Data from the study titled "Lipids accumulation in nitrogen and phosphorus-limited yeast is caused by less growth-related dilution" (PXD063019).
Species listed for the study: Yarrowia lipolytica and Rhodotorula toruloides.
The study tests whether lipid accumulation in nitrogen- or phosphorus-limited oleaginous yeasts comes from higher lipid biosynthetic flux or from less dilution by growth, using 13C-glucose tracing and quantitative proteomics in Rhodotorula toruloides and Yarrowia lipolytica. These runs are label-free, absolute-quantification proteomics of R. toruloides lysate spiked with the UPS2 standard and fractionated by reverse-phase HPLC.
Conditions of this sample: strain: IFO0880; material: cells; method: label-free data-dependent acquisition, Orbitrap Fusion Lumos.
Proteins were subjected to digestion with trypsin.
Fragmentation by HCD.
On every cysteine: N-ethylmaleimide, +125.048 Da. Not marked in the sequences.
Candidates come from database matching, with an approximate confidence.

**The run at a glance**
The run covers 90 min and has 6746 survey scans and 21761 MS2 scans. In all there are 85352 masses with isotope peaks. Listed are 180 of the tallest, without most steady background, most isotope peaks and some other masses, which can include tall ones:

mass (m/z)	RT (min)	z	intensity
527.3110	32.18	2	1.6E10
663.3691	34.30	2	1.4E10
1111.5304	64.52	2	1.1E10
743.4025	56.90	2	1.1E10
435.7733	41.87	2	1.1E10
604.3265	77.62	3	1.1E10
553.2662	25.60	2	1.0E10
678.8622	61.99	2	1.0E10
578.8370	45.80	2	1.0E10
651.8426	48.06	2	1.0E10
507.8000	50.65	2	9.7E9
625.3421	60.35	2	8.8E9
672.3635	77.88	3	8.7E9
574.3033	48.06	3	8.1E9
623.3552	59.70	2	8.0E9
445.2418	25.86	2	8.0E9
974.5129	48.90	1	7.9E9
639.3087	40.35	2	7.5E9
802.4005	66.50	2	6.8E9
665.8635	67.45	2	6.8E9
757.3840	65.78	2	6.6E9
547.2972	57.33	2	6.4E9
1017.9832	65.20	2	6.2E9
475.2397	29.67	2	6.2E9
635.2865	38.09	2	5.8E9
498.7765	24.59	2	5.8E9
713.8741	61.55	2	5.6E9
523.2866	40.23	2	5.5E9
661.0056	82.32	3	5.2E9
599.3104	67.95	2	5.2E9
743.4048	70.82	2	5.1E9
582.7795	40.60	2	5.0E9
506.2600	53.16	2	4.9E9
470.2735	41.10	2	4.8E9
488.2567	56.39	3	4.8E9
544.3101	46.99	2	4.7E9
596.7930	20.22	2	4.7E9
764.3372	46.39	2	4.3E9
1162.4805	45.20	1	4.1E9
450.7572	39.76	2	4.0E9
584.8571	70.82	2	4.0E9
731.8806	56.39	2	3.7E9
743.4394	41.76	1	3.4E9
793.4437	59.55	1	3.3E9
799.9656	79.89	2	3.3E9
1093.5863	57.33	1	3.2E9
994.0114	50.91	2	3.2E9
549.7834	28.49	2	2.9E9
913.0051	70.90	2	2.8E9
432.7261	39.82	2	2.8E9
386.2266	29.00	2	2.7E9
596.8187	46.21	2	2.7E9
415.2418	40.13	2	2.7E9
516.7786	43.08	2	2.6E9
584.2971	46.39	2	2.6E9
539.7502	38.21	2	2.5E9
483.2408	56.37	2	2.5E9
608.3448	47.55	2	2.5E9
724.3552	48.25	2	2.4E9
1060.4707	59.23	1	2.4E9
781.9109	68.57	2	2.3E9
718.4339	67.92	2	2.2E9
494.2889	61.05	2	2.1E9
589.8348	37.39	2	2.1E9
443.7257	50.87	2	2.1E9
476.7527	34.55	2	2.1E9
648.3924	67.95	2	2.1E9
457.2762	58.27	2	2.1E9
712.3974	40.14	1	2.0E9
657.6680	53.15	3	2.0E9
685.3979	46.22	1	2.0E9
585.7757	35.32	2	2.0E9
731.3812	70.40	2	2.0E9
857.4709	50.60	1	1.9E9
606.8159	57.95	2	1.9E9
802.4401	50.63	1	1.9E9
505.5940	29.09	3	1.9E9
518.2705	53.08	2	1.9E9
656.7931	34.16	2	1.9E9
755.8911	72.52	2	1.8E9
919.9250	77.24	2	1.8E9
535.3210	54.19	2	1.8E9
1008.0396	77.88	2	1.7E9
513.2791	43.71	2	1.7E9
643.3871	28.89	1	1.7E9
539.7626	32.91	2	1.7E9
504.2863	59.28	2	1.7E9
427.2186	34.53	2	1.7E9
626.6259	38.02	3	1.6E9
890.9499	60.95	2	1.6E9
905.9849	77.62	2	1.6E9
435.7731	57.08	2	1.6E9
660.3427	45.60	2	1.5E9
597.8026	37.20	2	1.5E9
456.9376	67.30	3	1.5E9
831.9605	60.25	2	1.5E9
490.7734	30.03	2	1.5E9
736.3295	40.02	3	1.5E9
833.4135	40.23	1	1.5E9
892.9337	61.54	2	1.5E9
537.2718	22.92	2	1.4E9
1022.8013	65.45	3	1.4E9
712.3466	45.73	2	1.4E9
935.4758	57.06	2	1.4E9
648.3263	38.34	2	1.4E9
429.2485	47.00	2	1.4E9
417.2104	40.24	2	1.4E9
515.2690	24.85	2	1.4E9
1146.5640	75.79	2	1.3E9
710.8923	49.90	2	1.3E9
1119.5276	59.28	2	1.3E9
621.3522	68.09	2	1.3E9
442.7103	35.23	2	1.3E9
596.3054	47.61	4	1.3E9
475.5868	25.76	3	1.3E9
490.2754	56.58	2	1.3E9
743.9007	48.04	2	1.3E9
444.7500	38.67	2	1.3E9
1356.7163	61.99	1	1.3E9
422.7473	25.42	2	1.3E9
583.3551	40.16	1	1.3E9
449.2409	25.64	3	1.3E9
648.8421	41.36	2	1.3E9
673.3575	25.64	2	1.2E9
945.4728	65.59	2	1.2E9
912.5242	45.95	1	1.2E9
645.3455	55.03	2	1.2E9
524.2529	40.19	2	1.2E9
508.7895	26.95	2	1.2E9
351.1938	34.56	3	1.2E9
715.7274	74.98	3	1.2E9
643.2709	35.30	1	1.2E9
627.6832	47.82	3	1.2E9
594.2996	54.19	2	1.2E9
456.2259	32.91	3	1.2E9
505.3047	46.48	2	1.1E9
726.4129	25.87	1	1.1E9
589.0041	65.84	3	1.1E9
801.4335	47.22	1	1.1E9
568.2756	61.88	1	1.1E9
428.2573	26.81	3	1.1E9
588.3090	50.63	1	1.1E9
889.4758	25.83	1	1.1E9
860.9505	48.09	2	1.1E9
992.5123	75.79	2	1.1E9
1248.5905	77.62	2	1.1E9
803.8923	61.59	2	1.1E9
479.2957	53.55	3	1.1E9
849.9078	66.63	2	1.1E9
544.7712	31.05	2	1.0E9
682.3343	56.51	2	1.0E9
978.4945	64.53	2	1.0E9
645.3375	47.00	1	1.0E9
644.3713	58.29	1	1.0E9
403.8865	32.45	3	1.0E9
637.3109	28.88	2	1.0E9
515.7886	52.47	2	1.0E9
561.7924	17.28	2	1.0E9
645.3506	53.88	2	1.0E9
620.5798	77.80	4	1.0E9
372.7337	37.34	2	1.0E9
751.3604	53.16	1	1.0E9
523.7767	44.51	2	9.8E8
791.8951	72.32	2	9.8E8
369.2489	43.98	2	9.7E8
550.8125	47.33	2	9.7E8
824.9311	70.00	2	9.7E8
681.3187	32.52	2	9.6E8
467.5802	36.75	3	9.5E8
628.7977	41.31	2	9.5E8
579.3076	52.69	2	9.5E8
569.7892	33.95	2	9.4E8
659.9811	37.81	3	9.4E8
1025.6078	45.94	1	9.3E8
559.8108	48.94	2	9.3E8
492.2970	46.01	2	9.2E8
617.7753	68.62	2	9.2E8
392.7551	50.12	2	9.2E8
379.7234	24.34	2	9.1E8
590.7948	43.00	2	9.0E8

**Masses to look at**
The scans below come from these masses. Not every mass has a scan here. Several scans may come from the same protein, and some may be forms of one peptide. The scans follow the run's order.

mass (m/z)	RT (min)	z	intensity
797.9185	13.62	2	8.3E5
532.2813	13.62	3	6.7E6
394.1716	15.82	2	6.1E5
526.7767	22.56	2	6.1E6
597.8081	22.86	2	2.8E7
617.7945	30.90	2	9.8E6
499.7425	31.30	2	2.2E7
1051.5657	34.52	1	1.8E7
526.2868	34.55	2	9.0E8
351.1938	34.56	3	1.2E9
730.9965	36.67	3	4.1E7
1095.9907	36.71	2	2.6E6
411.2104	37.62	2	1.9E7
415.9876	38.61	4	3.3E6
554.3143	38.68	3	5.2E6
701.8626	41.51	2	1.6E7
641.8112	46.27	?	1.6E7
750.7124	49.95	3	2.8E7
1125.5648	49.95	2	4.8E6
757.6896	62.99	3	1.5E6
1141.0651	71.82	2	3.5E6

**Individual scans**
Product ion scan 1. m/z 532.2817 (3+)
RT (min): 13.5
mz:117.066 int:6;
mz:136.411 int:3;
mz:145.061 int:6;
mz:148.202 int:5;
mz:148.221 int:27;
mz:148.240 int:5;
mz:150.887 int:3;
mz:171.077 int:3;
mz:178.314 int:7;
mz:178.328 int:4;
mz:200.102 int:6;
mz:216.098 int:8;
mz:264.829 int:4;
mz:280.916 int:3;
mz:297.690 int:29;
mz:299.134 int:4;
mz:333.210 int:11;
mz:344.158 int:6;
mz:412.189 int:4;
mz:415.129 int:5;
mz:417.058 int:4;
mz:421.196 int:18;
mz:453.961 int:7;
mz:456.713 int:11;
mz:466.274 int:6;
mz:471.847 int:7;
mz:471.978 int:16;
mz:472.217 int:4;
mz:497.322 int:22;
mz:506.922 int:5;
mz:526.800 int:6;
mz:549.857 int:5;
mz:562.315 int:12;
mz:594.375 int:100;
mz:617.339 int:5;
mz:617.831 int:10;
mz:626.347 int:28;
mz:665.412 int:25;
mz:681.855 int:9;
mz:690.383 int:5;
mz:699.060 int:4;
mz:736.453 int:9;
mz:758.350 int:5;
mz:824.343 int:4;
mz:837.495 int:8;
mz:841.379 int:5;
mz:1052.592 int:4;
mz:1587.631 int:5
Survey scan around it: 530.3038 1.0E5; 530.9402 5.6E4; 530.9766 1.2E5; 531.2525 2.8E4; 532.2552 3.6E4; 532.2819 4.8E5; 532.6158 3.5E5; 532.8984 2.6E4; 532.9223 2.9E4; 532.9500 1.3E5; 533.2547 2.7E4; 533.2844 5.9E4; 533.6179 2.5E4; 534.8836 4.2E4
Top candidate: SGAQQASQTAAPPPRK (99%)
Ion assignments: 594.375 -> y5, 297.690 -> y5++, 626.347 -> y12++, 665.412 -> y6, 497.322 -> y4, 562.315 -> y11++, 333.210 -> y6++, 617.831 -> y12-NH3++, 736.453 -> y7, 681.855 -> y13-NH3++, 216.098 -> b3, 837.495 -> y8, 344.158 -> b4, 145.061 -> b2, 526.800 -> y10++, 117.066 -> a2, 841.379 -> b9-H2O, 690.383 -> y13++, 617.339 -> y12-H2O++, 758.350 -> b8, 1052.592 -> y10, 472.217 -> b5

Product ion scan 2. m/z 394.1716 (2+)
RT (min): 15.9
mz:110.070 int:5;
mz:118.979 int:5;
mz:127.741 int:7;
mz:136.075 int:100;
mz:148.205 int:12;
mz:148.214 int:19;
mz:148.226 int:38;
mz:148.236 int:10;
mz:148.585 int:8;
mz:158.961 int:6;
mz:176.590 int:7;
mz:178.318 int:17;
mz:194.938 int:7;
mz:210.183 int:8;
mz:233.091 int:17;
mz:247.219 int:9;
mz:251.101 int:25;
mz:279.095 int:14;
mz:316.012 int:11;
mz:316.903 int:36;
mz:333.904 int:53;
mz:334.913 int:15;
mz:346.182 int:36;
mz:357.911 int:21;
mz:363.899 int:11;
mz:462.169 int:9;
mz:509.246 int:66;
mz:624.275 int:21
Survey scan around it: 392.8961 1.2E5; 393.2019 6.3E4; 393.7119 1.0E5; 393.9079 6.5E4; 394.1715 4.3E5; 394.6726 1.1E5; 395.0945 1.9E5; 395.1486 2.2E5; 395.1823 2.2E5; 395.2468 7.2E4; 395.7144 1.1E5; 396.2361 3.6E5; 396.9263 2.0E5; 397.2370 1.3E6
Top candidate: YDYGGGR (95%)
Ion assignments: 136.075 -> immonium Y, 509.246 -> y5, 346.182 -> y4, 251.101 -> a2, 624.275 -> y6, 279.095 -> b2

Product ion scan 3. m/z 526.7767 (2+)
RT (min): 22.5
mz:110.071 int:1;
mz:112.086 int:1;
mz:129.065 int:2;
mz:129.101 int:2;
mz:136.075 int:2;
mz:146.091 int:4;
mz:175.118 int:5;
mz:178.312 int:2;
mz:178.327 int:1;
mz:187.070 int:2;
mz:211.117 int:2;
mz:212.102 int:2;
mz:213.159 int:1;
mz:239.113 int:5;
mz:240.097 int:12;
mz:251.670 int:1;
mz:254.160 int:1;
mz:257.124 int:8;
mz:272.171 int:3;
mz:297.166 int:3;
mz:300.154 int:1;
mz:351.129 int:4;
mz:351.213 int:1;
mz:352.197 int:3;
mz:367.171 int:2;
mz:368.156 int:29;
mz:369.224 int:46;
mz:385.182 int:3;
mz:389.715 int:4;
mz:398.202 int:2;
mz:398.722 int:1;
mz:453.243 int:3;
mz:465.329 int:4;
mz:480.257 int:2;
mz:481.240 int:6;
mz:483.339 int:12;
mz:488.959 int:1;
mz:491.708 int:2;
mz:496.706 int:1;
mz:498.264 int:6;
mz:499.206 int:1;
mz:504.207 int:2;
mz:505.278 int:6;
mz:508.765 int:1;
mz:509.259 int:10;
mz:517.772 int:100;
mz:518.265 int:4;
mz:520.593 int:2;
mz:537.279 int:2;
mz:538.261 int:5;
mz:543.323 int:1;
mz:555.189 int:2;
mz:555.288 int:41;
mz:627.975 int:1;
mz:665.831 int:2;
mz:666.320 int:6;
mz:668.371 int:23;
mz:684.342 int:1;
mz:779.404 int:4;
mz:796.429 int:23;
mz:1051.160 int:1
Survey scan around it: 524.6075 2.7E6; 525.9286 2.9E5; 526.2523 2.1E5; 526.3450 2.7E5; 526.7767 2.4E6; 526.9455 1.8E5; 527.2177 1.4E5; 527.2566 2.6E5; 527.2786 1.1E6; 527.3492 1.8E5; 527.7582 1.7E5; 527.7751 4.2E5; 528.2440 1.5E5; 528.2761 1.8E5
Top candidate: QQQLGEPPR (99%)
Ion assignments: 517.772 -> precursor-H2O++, 369.224 -> y3, 555.288 -> b5, 368.156 -> b3-NH3, 796.429 -> y7, 668.371 -> y6, 240.097 -> b2-NH3, 257.124 -> b2, 498.264 -> b4, 666.320 -> b6-H2O, 481.240 -> b4-NH3, 175.118 -> y1, 239.113 -> b2-H2O, 538.261 -> b5-NH3, 389.715 -> y7-H2O++, 518.265 -> precursor-NH3++, 779.404 -> y7-NH3, 385.182 -> b3, 352.197 -> y3-NH3, 272.171 -> y2, 367.171 -> b3-H2O, 480.257 -> b4-H2O, 537.279 -> b5-H2O, 187.070 -> int(GE), 398.722 -> y7++, 351.213 -> y3-H2O, 300.154 -> int(LGE), 112.086 -> immonium R-NH3, 254.160 -> y2-H2O

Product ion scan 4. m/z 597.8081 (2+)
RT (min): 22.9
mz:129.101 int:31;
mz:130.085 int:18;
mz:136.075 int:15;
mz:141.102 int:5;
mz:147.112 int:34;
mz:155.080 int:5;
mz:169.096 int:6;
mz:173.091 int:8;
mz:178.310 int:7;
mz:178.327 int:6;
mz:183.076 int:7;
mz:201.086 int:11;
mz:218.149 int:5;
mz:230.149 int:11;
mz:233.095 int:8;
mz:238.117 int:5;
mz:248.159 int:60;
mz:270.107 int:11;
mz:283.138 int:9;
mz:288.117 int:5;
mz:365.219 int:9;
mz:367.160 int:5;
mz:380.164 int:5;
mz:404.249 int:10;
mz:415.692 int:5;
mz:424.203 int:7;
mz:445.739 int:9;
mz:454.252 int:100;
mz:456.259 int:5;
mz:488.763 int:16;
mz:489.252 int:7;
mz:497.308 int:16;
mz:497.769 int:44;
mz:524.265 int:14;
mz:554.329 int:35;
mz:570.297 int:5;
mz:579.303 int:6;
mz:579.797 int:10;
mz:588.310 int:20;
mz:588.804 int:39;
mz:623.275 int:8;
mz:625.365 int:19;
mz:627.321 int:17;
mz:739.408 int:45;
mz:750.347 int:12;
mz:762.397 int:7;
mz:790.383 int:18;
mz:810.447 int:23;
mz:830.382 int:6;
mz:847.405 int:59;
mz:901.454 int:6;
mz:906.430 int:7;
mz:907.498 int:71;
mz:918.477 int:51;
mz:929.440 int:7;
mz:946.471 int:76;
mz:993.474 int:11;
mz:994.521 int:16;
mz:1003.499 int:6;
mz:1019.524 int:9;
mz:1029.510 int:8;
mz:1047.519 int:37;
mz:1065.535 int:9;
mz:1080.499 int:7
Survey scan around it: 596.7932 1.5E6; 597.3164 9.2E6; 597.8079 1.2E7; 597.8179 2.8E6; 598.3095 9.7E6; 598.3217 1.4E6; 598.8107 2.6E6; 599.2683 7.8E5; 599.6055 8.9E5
Top candidate: EASPANAGPGPVK (99%)
Ion assignments: 454.252 -> y10++, 907.498 -> y10, 739.408 -> y8, 497.769 -> y11++, 588.804 -> precursor-H2O++, 554.329 -> y6, 147.112 -> y1, 129.101 -> y1-H2O, 810.447 -> y9, 625.365 -> y7, 130.085 -> y1-NH3, 497.308 -> y5, 488.763 -> y11-H2O++, 994.521 -> y11, 201.086 -> b2, 270.107 -> b3-H2O, 445.739 -> y10-NH3++, 283.138 -> int(PAN), 623.275 -> b7-H2O, 173.091 -> a2, 489.252 -> y11-NH3++, 183.076 -> b2-H2O, 169.096 -> int(PA), 288.117 -> b3, 155.080 -> int(GP), 141.102 -> int(PA-CO), 367.160 -> b4-H2O
Probable co-eluting peptide: RLGENGYGVTK/2 at m/z 597.32, with 248.159 -> y2, 404.249 -> y4, 456.259 -> b4, 570.297 -> b5, 627.321 -> b6, 790.383 -> b7, 847.405 -> b8, 946.471 -> b9, 1047.519 -> b10

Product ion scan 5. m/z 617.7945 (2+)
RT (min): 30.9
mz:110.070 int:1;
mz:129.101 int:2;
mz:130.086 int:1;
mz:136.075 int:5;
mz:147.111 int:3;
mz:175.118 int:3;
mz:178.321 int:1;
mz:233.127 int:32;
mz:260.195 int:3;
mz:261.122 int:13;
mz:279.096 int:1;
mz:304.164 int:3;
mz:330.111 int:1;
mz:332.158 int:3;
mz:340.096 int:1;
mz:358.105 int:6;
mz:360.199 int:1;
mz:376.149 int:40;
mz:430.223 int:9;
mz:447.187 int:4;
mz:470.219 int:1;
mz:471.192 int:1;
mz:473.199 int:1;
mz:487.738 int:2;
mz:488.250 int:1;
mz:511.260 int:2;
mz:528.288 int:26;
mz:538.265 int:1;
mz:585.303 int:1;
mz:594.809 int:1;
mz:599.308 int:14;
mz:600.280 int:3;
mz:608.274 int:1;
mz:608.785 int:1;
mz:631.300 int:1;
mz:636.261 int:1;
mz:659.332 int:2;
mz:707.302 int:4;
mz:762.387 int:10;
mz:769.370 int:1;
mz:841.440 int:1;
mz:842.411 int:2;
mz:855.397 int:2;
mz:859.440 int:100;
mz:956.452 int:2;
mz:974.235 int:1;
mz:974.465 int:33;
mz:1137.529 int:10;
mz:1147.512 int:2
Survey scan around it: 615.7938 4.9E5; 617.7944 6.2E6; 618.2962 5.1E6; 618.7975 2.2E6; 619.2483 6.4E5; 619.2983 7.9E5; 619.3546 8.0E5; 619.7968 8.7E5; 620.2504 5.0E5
Top candidate: PYDPYAPAGQR (99%)
Ion assignments: 859.440 -> y8, 376.149 -> b3, 974.465 -> y9, 233.127 -> a2, 528.288 -> y5, 261.122 -> b2, 1137.529 -> y10, 762.387 -> y7, 430.223 -> y8++, 136.075 -> immonium Y, 707.302 -> b6, 447.187 -> int(DPYA), 175.118 -> y1, 332.158 -> int(PYA), 487.738 -> y9++, 511.260 -> y5-NH3, 842.411 -> y8-NH3, 956.452 -> y9-H2O, 636.261 -> b5, 279.096 -> int(YD), 360.199 -> y3, 608.274 -> a5, 608.785 -> precursor-H2O++, 473.199 -> b4

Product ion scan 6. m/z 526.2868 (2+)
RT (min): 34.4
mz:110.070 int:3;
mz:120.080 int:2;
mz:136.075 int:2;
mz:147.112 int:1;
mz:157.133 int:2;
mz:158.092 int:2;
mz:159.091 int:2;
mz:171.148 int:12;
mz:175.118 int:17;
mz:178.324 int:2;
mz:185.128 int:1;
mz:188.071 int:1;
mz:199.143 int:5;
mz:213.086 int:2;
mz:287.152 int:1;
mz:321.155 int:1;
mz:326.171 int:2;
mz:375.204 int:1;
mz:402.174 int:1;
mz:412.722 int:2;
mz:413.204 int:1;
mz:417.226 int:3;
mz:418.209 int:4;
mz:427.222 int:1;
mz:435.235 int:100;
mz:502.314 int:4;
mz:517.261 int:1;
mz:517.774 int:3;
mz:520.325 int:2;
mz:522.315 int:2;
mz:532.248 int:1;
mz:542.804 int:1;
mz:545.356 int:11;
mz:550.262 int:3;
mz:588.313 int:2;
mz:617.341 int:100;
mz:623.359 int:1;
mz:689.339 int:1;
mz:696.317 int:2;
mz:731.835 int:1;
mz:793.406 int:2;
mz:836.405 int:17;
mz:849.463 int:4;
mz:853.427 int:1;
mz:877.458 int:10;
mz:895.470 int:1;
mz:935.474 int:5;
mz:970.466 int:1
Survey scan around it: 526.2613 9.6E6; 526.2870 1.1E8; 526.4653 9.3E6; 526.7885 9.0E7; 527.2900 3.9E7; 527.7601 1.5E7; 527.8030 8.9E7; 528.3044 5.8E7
Top candidate: VVFRDPYR (98%)
Ion assignments: 617.341 -> b5, 435.235 -> y3, 836.405 -> y6-NH3, 175.118 -> y1, 171.148 -> a2, 877.458 -> b7, 199.143 -> b2, 935.474 -> y7-NH3, 849.463 -> a7, 502.314 -> b4, 418.209 -> y3-NH3, 550.262 -> y4, 417.226 -> y3-H2O, 517.774 -> precursor-NH3++, 120.080 -> immonium F, 136.075 -> immonium Y, 213.086 -> int(DP), 158.092 -> y1-NH3, 689.339 -> y5-NH3, 853.427 -> y6, 532.248 -> y4-H2O, 427.222 -> y6++, 321.155 -> y2-NH3

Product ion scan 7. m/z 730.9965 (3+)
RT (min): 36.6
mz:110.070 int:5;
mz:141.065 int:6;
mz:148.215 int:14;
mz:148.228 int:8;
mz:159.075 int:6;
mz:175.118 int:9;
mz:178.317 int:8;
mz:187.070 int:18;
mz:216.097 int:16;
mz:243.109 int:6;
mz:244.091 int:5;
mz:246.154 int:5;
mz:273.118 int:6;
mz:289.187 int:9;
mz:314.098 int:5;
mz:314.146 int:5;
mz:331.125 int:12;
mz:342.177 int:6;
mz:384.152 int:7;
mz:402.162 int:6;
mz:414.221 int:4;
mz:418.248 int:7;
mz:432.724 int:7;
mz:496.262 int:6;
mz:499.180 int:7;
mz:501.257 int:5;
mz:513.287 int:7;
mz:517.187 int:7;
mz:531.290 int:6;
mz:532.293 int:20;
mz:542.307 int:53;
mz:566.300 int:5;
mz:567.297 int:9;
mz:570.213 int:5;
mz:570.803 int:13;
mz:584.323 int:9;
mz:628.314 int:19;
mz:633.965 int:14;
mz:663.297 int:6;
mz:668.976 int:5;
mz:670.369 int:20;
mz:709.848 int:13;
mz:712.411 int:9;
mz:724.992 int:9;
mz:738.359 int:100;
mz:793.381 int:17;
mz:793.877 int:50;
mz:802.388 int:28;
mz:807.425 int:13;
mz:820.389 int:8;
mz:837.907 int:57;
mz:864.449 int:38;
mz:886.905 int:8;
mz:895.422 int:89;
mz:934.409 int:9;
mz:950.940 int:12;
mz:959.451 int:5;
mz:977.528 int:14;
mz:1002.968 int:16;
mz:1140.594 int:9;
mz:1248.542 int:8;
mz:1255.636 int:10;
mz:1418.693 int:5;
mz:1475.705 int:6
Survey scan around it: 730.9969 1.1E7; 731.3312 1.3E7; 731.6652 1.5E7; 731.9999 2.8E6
Top candidate: ADSQDAQGYDYLGHQPAQAR (99%)
Ion assignments: 738.359 -> y13++, 895.422 -> y16++, 837.907 -> y15++, 542.307 -> y5, 793.877 -> y14-NH3++, 864.449 -> y8, 802.388 -> y14++, 670.369 -> y6, 628.314 -> y11++, 187.070 -> b2, 793.381 -> y14-H2O++, 216.097 -> int(SQ), 1002.968 -> y18++, 977.528 -> y9, 570.803 -> y10++, 709.848 -> y12++, 807.425 -> y7, 950.940 -> y17-NH3++, 331.125 -> int(DSQ), 1255.636 -> y11, 175.118 -> y1, 1140.594 -> y10, 724.992 -> precursor-H2O+++, 886.905 -> y16-NH3++, 517.187 -> b5, 432.724 -> y8++, 384.152 -> b4-H2O, 499.180 -> b5-H2O, 1475.705 -> y13, 159.075 -> a2, 402.162 -> b4, 668.976 -> y18+++, 959.451 -> y17++, 570.213 -> b6-H2O, 246.154 -> y2, 110.070 -> immonium H, 1418.693 -> y12

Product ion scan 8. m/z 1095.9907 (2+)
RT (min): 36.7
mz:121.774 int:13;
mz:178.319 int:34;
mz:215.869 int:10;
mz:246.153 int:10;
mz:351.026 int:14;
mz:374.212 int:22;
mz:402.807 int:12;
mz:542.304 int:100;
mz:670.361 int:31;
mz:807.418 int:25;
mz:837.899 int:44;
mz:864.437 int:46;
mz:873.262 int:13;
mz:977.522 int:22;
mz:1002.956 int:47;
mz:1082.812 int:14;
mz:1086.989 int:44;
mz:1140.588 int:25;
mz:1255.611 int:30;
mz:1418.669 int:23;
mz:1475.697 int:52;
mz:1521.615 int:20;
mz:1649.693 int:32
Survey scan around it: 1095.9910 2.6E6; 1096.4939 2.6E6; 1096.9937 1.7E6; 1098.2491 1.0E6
Same neutral mass as scan 7, in a different charge state and at about the same time. The peaks in common include that scan's y8, y9, y10, y11, y12, y13, y15++ and y18++.
Top candidate: ADSQDAQGYDYLGHQPAQAR (99%)
Ion assignments: 542.304 -> y5, 1475.697 -> y13, 1002.956 -> y18++, 864.437 -> y8, 1086.989 -> precursor-H2O++, 837.899 -> y15++, 670.361 -> y6, 1255.611 -> y11, 1140.588 -> y10, 807.418 -> y7, 1418.669 -> y12, 977.522 -> y9, 374.212 -> y3, 1521.615 -> b14, 246.153 -> y2

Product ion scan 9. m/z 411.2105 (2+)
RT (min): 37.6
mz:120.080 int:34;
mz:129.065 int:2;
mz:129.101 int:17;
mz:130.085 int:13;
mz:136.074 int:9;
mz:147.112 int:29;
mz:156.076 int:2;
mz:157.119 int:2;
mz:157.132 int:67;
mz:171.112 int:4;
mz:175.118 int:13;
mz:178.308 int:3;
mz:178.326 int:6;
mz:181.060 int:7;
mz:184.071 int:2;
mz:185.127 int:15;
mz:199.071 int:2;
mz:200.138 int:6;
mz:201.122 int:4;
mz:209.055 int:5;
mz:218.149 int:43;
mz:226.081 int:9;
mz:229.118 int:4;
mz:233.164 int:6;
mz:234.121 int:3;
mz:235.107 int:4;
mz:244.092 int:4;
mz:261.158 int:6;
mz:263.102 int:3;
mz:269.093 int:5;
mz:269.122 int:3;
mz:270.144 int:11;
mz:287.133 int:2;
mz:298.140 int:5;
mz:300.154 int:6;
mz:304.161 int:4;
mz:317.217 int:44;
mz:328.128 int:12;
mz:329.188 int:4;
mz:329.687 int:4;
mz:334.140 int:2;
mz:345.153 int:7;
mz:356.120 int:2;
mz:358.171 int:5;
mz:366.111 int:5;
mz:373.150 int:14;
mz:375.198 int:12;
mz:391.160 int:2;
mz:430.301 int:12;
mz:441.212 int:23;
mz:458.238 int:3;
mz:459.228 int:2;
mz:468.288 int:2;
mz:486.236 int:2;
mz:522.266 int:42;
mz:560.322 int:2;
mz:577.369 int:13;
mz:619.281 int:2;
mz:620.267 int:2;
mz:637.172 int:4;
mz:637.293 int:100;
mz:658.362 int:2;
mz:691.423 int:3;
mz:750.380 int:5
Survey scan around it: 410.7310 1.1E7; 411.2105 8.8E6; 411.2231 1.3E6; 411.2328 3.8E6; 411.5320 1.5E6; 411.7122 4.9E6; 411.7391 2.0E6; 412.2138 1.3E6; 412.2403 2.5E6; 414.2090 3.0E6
Top candidate: ALDFAER (95%)
Ion assignments: 637.293 -> y5, 157.132 -> a2, 522.266 -> y4, 120.080 -> immonium F, 185.127 -> b2, 175.118 -> y1, 375.198 -> y3, 300.154 -> b3, 358.171 -> y3-NH3, 750.380 -> y6, 201.122 -> int(LD-CO), 235.107 -> int(DF-CO), 229.118 -> int(LD), 304.161 -> y2, 263.102 -> int(DF), 287.133 -> y2-NH3, 619.281 -> y5-H2O, 620.267 -> y5-NH3, 334.140 -> int(DFA)

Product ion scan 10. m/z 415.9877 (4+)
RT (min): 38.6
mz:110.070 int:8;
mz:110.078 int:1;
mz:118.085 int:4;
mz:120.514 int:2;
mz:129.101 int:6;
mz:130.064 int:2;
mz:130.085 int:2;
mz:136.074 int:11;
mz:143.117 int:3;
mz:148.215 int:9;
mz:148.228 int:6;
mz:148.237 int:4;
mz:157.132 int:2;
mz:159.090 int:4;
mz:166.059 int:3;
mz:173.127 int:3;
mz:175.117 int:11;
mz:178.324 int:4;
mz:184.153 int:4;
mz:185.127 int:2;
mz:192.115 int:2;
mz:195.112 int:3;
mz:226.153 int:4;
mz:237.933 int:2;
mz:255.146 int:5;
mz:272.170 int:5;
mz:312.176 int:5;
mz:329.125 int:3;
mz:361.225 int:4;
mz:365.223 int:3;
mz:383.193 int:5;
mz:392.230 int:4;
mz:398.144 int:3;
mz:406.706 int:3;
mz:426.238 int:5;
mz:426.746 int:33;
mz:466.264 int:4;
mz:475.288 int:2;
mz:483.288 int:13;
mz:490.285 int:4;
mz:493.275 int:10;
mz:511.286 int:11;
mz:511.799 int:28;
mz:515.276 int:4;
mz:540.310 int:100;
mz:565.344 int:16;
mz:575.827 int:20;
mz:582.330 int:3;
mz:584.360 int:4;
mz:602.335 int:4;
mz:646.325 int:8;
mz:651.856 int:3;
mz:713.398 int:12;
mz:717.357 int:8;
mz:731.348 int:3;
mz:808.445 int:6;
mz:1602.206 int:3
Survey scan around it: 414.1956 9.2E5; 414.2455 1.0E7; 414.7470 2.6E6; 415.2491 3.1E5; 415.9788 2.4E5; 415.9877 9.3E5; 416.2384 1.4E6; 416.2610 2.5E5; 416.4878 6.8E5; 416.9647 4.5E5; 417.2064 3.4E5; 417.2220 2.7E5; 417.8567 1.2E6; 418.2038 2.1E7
Top candidate: KPPSTAGGLMRPPVPR (99%)
Ion assignments: 540.310 -> y10++, 426.746 -> y7++, 511.799 -> y9++, 575.827 -> y11++, 565.344 -> y5, 483.288 -> y8++, 511.286 -> b5, 175.117 -> y1, 493.275 -> b5-H2O, 272.170 -> y2, 255.146 -> y2-NH3, 383.193 -> int(PPST), 392.230 -> b4-H2O, 226.153 -> b2, 361.225 -> y6++, 195.112 -> int(PP)

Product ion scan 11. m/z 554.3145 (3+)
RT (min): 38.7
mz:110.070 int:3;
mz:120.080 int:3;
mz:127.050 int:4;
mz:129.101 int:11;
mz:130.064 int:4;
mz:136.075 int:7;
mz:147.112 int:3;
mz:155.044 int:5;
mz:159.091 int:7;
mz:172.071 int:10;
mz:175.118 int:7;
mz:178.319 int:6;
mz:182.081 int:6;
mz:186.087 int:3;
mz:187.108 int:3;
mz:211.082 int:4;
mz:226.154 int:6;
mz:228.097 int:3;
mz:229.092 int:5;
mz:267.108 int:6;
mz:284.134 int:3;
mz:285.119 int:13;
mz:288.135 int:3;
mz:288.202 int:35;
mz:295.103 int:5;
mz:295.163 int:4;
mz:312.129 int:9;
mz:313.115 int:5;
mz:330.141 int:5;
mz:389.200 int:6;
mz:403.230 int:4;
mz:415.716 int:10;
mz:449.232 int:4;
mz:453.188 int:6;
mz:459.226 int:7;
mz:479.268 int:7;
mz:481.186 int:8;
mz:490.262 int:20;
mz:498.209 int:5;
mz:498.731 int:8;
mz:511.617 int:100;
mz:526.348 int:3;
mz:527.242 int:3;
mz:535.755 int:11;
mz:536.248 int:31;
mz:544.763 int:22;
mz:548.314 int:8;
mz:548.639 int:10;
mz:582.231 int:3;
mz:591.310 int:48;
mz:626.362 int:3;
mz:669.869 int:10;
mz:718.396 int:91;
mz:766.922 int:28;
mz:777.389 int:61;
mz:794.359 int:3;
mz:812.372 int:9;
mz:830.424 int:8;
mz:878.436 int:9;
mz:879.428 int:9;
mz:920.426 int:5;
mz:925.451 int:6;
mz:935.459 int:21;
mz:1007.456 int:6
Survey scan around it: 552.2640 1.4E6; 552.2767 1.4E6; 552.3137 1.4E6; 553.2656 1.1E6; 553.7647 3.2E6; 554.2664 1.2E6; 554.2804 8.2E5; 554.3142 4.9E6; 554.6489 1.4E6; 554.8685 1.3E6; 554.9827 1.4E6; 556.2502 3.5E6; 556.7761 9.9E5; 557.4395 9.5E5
Top candidate: KPPSTAGGLMRPPVPR (90%)
Ion assignments: 511.617 -> y15+++, 718.396 -> y14++, 766.922 -> y15++, 669.869 -> y13++, 548.639 -> precursor-NH3+++, 548.314 -> precursor-H2O+++, 479.268 -> y14+++, 175.118 -> y1, 226.154 -> b2, 186.087 -> int(AGG)
Probable co-eluting peptide: GNGTWTSDLR/2 at m/z 553.76, with 172.071 -> b2, 229.092 -> b3, 288.202 -> y2, 330.141 -> b4, 403.230 -> y3, 490.262 -> y4, 591.310 -> y5, 777.389 -> y6, 878.436 -> y7, 935.459 -> y8

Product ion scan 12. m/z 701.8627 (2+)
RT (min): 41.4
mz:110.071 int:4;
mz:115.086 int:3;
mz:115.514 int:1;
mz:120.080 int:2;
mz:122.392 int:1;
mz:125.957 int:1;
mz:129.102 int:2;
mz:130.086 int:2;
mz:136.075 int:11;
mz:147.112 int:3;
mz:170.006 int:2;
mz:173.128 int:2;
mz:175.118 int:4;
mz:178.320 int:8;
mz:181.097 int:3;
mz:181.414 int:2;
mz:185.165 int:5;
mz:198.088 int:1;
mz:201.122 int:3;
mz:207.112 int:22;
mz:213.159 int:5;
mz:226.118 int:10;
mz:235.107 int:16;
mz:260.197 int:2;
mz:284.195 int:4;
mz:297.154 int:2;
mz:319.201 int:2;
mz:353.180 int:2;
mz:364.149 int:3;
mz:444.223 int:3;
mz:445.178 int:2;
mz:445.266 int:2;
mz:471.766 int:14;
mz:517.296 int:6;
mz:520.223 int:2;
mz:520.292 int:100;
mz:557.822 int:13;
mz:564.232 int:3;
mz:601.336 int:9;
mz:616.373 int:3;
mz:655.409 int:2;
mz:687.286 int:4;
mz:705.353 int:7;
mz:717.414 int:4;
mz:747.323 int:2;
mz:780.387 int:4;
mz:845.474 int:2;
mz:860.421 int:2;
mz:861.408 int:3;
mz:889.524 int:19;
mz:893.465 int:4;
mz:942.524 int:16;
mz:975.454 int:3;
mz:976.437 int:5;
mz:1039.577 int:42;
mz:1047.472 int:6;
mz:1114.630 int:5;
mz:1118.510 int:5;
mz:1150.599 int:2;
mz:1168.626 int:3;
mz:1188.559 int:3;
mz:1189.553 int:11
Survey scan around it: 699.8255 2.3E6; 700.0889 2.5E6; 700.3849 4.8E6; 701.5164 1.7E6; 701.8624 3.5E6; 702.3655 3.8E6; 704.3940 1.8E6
Top candidate: AYEPPQTVEQIK (99%)
Ion assignments: 520.292 -> y9++, 1039.577 -> y9, 207.112 -> a2, 942.524 -> y8, 235.107 -> b2, 471.766 -> y8++, 136.075 -> immonium Y, 226.118 -> int(PQ), 517.296 -> y4, 717.414 -> y6, 364.149 -> b3, 201.122 -> int(TV), 616.373 -> y5, 147.112 -> y1, 1168.626 -> y10, 130.086 -> y1-NH3, 173.128 -> int(TV-CO), 1150.599 -> y10-H2O, 845.474 -> y7, 260.197 -> y2, 129.102 -> y1-H2O

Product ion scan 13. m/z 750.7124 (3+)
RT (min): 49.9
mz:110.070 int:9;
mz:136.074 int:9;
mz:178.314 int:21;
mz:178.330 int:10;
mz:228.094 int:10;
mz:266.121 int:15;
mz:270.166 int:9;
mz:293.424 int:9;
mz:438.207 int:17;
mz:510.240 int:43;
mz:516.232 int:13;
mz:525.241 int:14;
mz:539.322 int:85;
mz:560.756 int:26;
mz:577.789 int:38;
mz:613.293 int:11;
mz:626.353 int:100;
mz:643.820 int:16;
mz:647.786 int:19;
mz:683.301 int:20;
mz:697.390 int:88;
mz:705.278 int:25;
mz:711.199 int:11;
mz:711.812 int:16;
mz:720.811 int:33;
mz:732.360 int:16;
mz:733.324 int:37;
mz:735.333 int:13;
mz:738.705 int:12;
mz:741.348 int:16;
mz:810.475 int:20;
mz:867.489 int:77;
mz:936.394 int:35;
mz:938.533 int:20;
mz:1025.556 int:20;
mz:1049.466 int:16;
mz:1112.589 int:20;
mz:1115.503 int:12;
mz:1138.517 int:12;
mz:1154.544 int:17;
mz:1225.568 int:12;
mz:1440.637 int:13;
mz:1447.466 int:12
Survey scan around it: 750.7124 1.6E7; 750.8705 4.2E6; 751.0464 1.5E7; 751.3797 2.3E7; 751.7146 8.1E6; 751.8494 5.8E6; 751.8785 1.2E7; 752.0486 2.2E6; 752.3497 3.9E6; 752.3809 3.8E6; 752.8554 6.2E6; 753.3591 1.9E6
Top candidate: HQPFPQTGSSASSAGLASPPLGR (90%)
Ion assignments: 626.353 -> y6, 697.390 -> y7, 539.322 -> y5, 867.489 -> y9, 510.240 -> b4, 720.811 -> b15++, 560.756 -> b11-H2O++, 683.301 -> b14-H2O++, 1025.556 -> y11, 938.533 -> y10, 810.475 -> y8, 1112.589 -> y12, 647.786 -> b13-H2O++, 438.207 -> b8-H2O++, 1049.466 -> b10-H2O, 711.812 -> b15-H2O++, 266.121 -> b2, 525.241 -> b10-H2O++, 1440.637 -> b15, 1138.517 -> b11, 270.166 -> y5++, 110.070 -> immonium H

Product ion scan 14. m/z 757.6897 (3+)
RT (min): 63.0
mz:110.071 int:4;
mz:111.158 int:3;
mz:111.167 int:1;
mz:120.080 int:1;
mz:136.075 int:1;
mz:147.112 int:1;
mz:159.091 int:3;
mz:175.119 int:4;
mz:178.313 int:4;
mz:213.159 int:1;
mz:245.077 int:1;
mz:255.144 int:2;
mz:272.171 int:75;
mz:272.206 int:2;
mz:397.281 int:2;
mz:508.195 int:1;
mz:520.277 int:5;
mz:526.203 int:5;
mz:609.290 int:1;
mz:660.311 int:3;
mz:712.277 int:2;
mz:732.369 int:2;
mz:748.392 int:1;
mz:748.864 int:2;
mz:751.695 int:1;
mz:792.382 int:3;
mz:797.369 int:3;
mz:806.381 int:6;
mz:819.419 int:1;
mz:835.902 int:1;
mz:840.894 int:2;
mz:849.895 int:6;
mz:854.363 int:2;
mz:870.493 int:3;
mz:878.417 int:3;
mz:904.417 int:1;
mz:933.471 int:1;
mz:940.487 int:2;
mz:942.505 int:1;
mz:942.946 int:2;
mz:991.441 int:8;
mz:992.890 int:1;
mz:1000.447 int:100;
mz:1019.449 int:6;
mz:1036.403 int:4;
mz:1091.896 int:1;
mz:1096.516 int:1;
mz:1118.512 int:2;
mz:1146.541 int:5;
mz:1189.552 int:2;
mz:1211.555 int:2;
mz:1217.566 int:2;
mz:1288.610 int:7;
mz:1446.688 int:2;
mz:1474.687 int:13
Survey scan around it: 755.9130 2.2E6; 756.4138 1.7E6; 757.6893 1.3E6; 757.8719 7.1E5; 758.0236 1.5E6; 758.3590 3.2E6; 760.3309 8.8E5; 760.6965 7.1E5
Top candidate: DEFLARPTTDAAWHSWDPR (99%)
Ion assignments: 1000.447 -> b17++, 272.171 -> y2, 1474.687 -> b13, 991.441 -> b17-H2O++, 1288.610 -> b12, 806.381 -> b14++, 849.895 -> b15++, 526.203 -> int(HSWD), 1146.541 -> b10, 175.119 -> y1, 110.071 -> immonium H, 660.311 -> y5, 159.091 -> immonium W, 797.369 -> y6, 1217.566 -> b11, 942.946 -> b16++, 255.144 -> y2-NH3, 732.369 -> b6, 840.894 -> b15-H2O++, 751.695 -> precursor-H2O+++, 609.290 -> b11++, 245.077 -> b2, 120.080 -> immonium F

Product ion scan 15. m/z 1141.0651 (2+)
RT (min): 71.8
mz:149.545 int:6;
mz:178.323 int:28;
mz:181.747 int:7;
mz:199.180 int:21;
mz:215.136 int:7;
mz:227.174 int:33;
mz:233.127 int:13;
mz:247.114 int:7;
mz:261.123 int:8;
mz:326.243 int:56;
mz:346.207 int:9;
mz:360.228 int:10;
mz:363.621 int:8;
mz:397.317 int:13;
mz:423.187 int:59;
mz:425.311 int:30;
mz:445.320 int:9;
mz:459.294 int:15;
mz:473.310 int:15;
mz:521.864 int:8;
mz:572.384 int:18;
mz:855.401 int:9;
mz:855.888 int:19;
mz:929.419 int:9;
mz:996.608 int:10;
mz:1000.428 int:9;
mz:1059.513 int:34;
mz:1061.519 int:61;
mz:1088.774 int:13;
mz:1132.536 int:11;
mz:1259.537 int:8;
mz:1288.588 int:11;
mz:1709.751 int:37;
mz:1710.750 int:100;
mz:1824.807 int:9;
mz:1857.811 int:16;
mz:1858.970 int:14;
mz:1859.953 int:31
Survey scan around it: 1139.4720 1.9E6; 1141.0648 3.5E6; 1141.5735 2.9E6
Top candidate: LIVVFPGGGRPAYGADSSNPYGS (90%)
Ion assignments: 423.187 -> y4, 326.243 -> b3, 1709.751 -> y18, 227.174 -> b2, 425.311 -> b4, 199.180 -> a2, 572.384 -> b5, 459.294 -> int(IVVF), 1858.970 -> b19, 397.317 -> a4, 1132.536 -> precursor-NH3++, 996.608 -> b10

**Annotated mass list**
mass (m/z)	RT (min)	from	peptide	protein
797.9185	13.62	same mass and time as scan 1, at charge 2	SGAQQASQTAAPPPRK	Protein transport protein sec16 (A0A0K3CCZ0)
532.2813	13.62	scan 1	SGAQQASQTAAPPPRK	Protein transport protein sec16 (A0A0K3CCZ0)
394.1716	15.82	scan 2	YDYGGGR	Protein transport protein sec16 (A0A0K3CCZ0)
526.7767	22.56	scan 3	QQQLGEPPR	Protein transport protein sec16 (A0A0K3CCZ0)
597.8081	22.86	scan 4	EASPANAGPGPVK	Protein transport protein sec16 (A0A0K3CCZ0)
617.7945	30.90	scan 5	PYDPYAPAGQR	Protein transport protein sec16 (A0A0K3CCZ0)
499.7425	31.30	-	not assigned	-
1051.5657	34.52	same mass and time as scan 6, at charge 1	VVFRDPYR	60S ribosomal protein L2 (A0A061BIG9)
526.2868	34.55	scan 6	VVFRDPYR	60S ribosomal protein L2 (A0A061BIG9)
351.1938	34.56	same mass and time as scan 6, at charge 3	VVFRDPYR	60S ribosomal protein L2 (A0A061BIG9)
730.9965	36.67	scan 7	ADSQDAQGYDYLGHQPAQAR	Protein transport protein sec16 (A0A0K3CCZ0)
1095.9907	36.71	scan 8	ADSQDAQGYDYLGHQPAQAR	Protein transport protein sec16 (A0A0K3CCZ0)
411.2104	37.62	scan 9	ALDFAER	60S ribosomal protein L2 (A0A061BIG9)
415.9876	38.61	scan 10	KPPSTAGGLMRPPVPR	Protein transport protein sec16 (A0A0K3CCZ0)
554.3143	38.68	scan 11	KPPSTAGGLMRPPVPR	Protein transport protein sec16 (A0A0K3CCZ0)
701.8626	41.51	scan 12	AYEPPQTVEQIK	Protein transport protein sec16 (A0A0K3CCZ0)
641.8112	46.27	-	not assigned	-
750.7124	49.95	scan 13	HQPFPQTGSSASSAGLASPPLGR	Protein transport protein sec16 (A0A0K3CCZ0)
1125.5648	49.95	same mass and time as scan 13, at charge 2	HQPFPQTGSSASSAGLASPPLGR	Protein transport protein sec16 (A0A0K3CCZ0)
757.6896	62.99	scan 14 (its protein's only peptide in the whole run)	DEFLARPTTDAAWHSWDPR	RHTO0S12e05644g1_1 (A0A061B9C6) (rests on one peptide)
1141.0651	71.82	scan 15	LIVVFPGGGRPAYGADSSNPYGS	Protein transport protein sec16 (A0A0K3CCZ0)

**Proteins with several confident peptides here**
- Scans 1, 2, 3, 4, 5, 7, 8, 10, 11, 12, 13 and 15: 10 peptides of Protein transport protein sec16 (FGENESH: predicted gene_6.397, A0A0K3CCZ0). These scans cover residues 524-532, 587-609, 642-657, 786-801, 828-839, 1054-1060, 1129-1148, 1156-1166, 1296-1318 and 2116-2128 of its 2264 residues.
- Scans 6 and 9: 2 peptides of 60S ribosomal protein L2 (FGENESH: predicted gene_1.22, A0A061BIG9). These scans cover residues 30-36 and 60-67 of its 254 residues.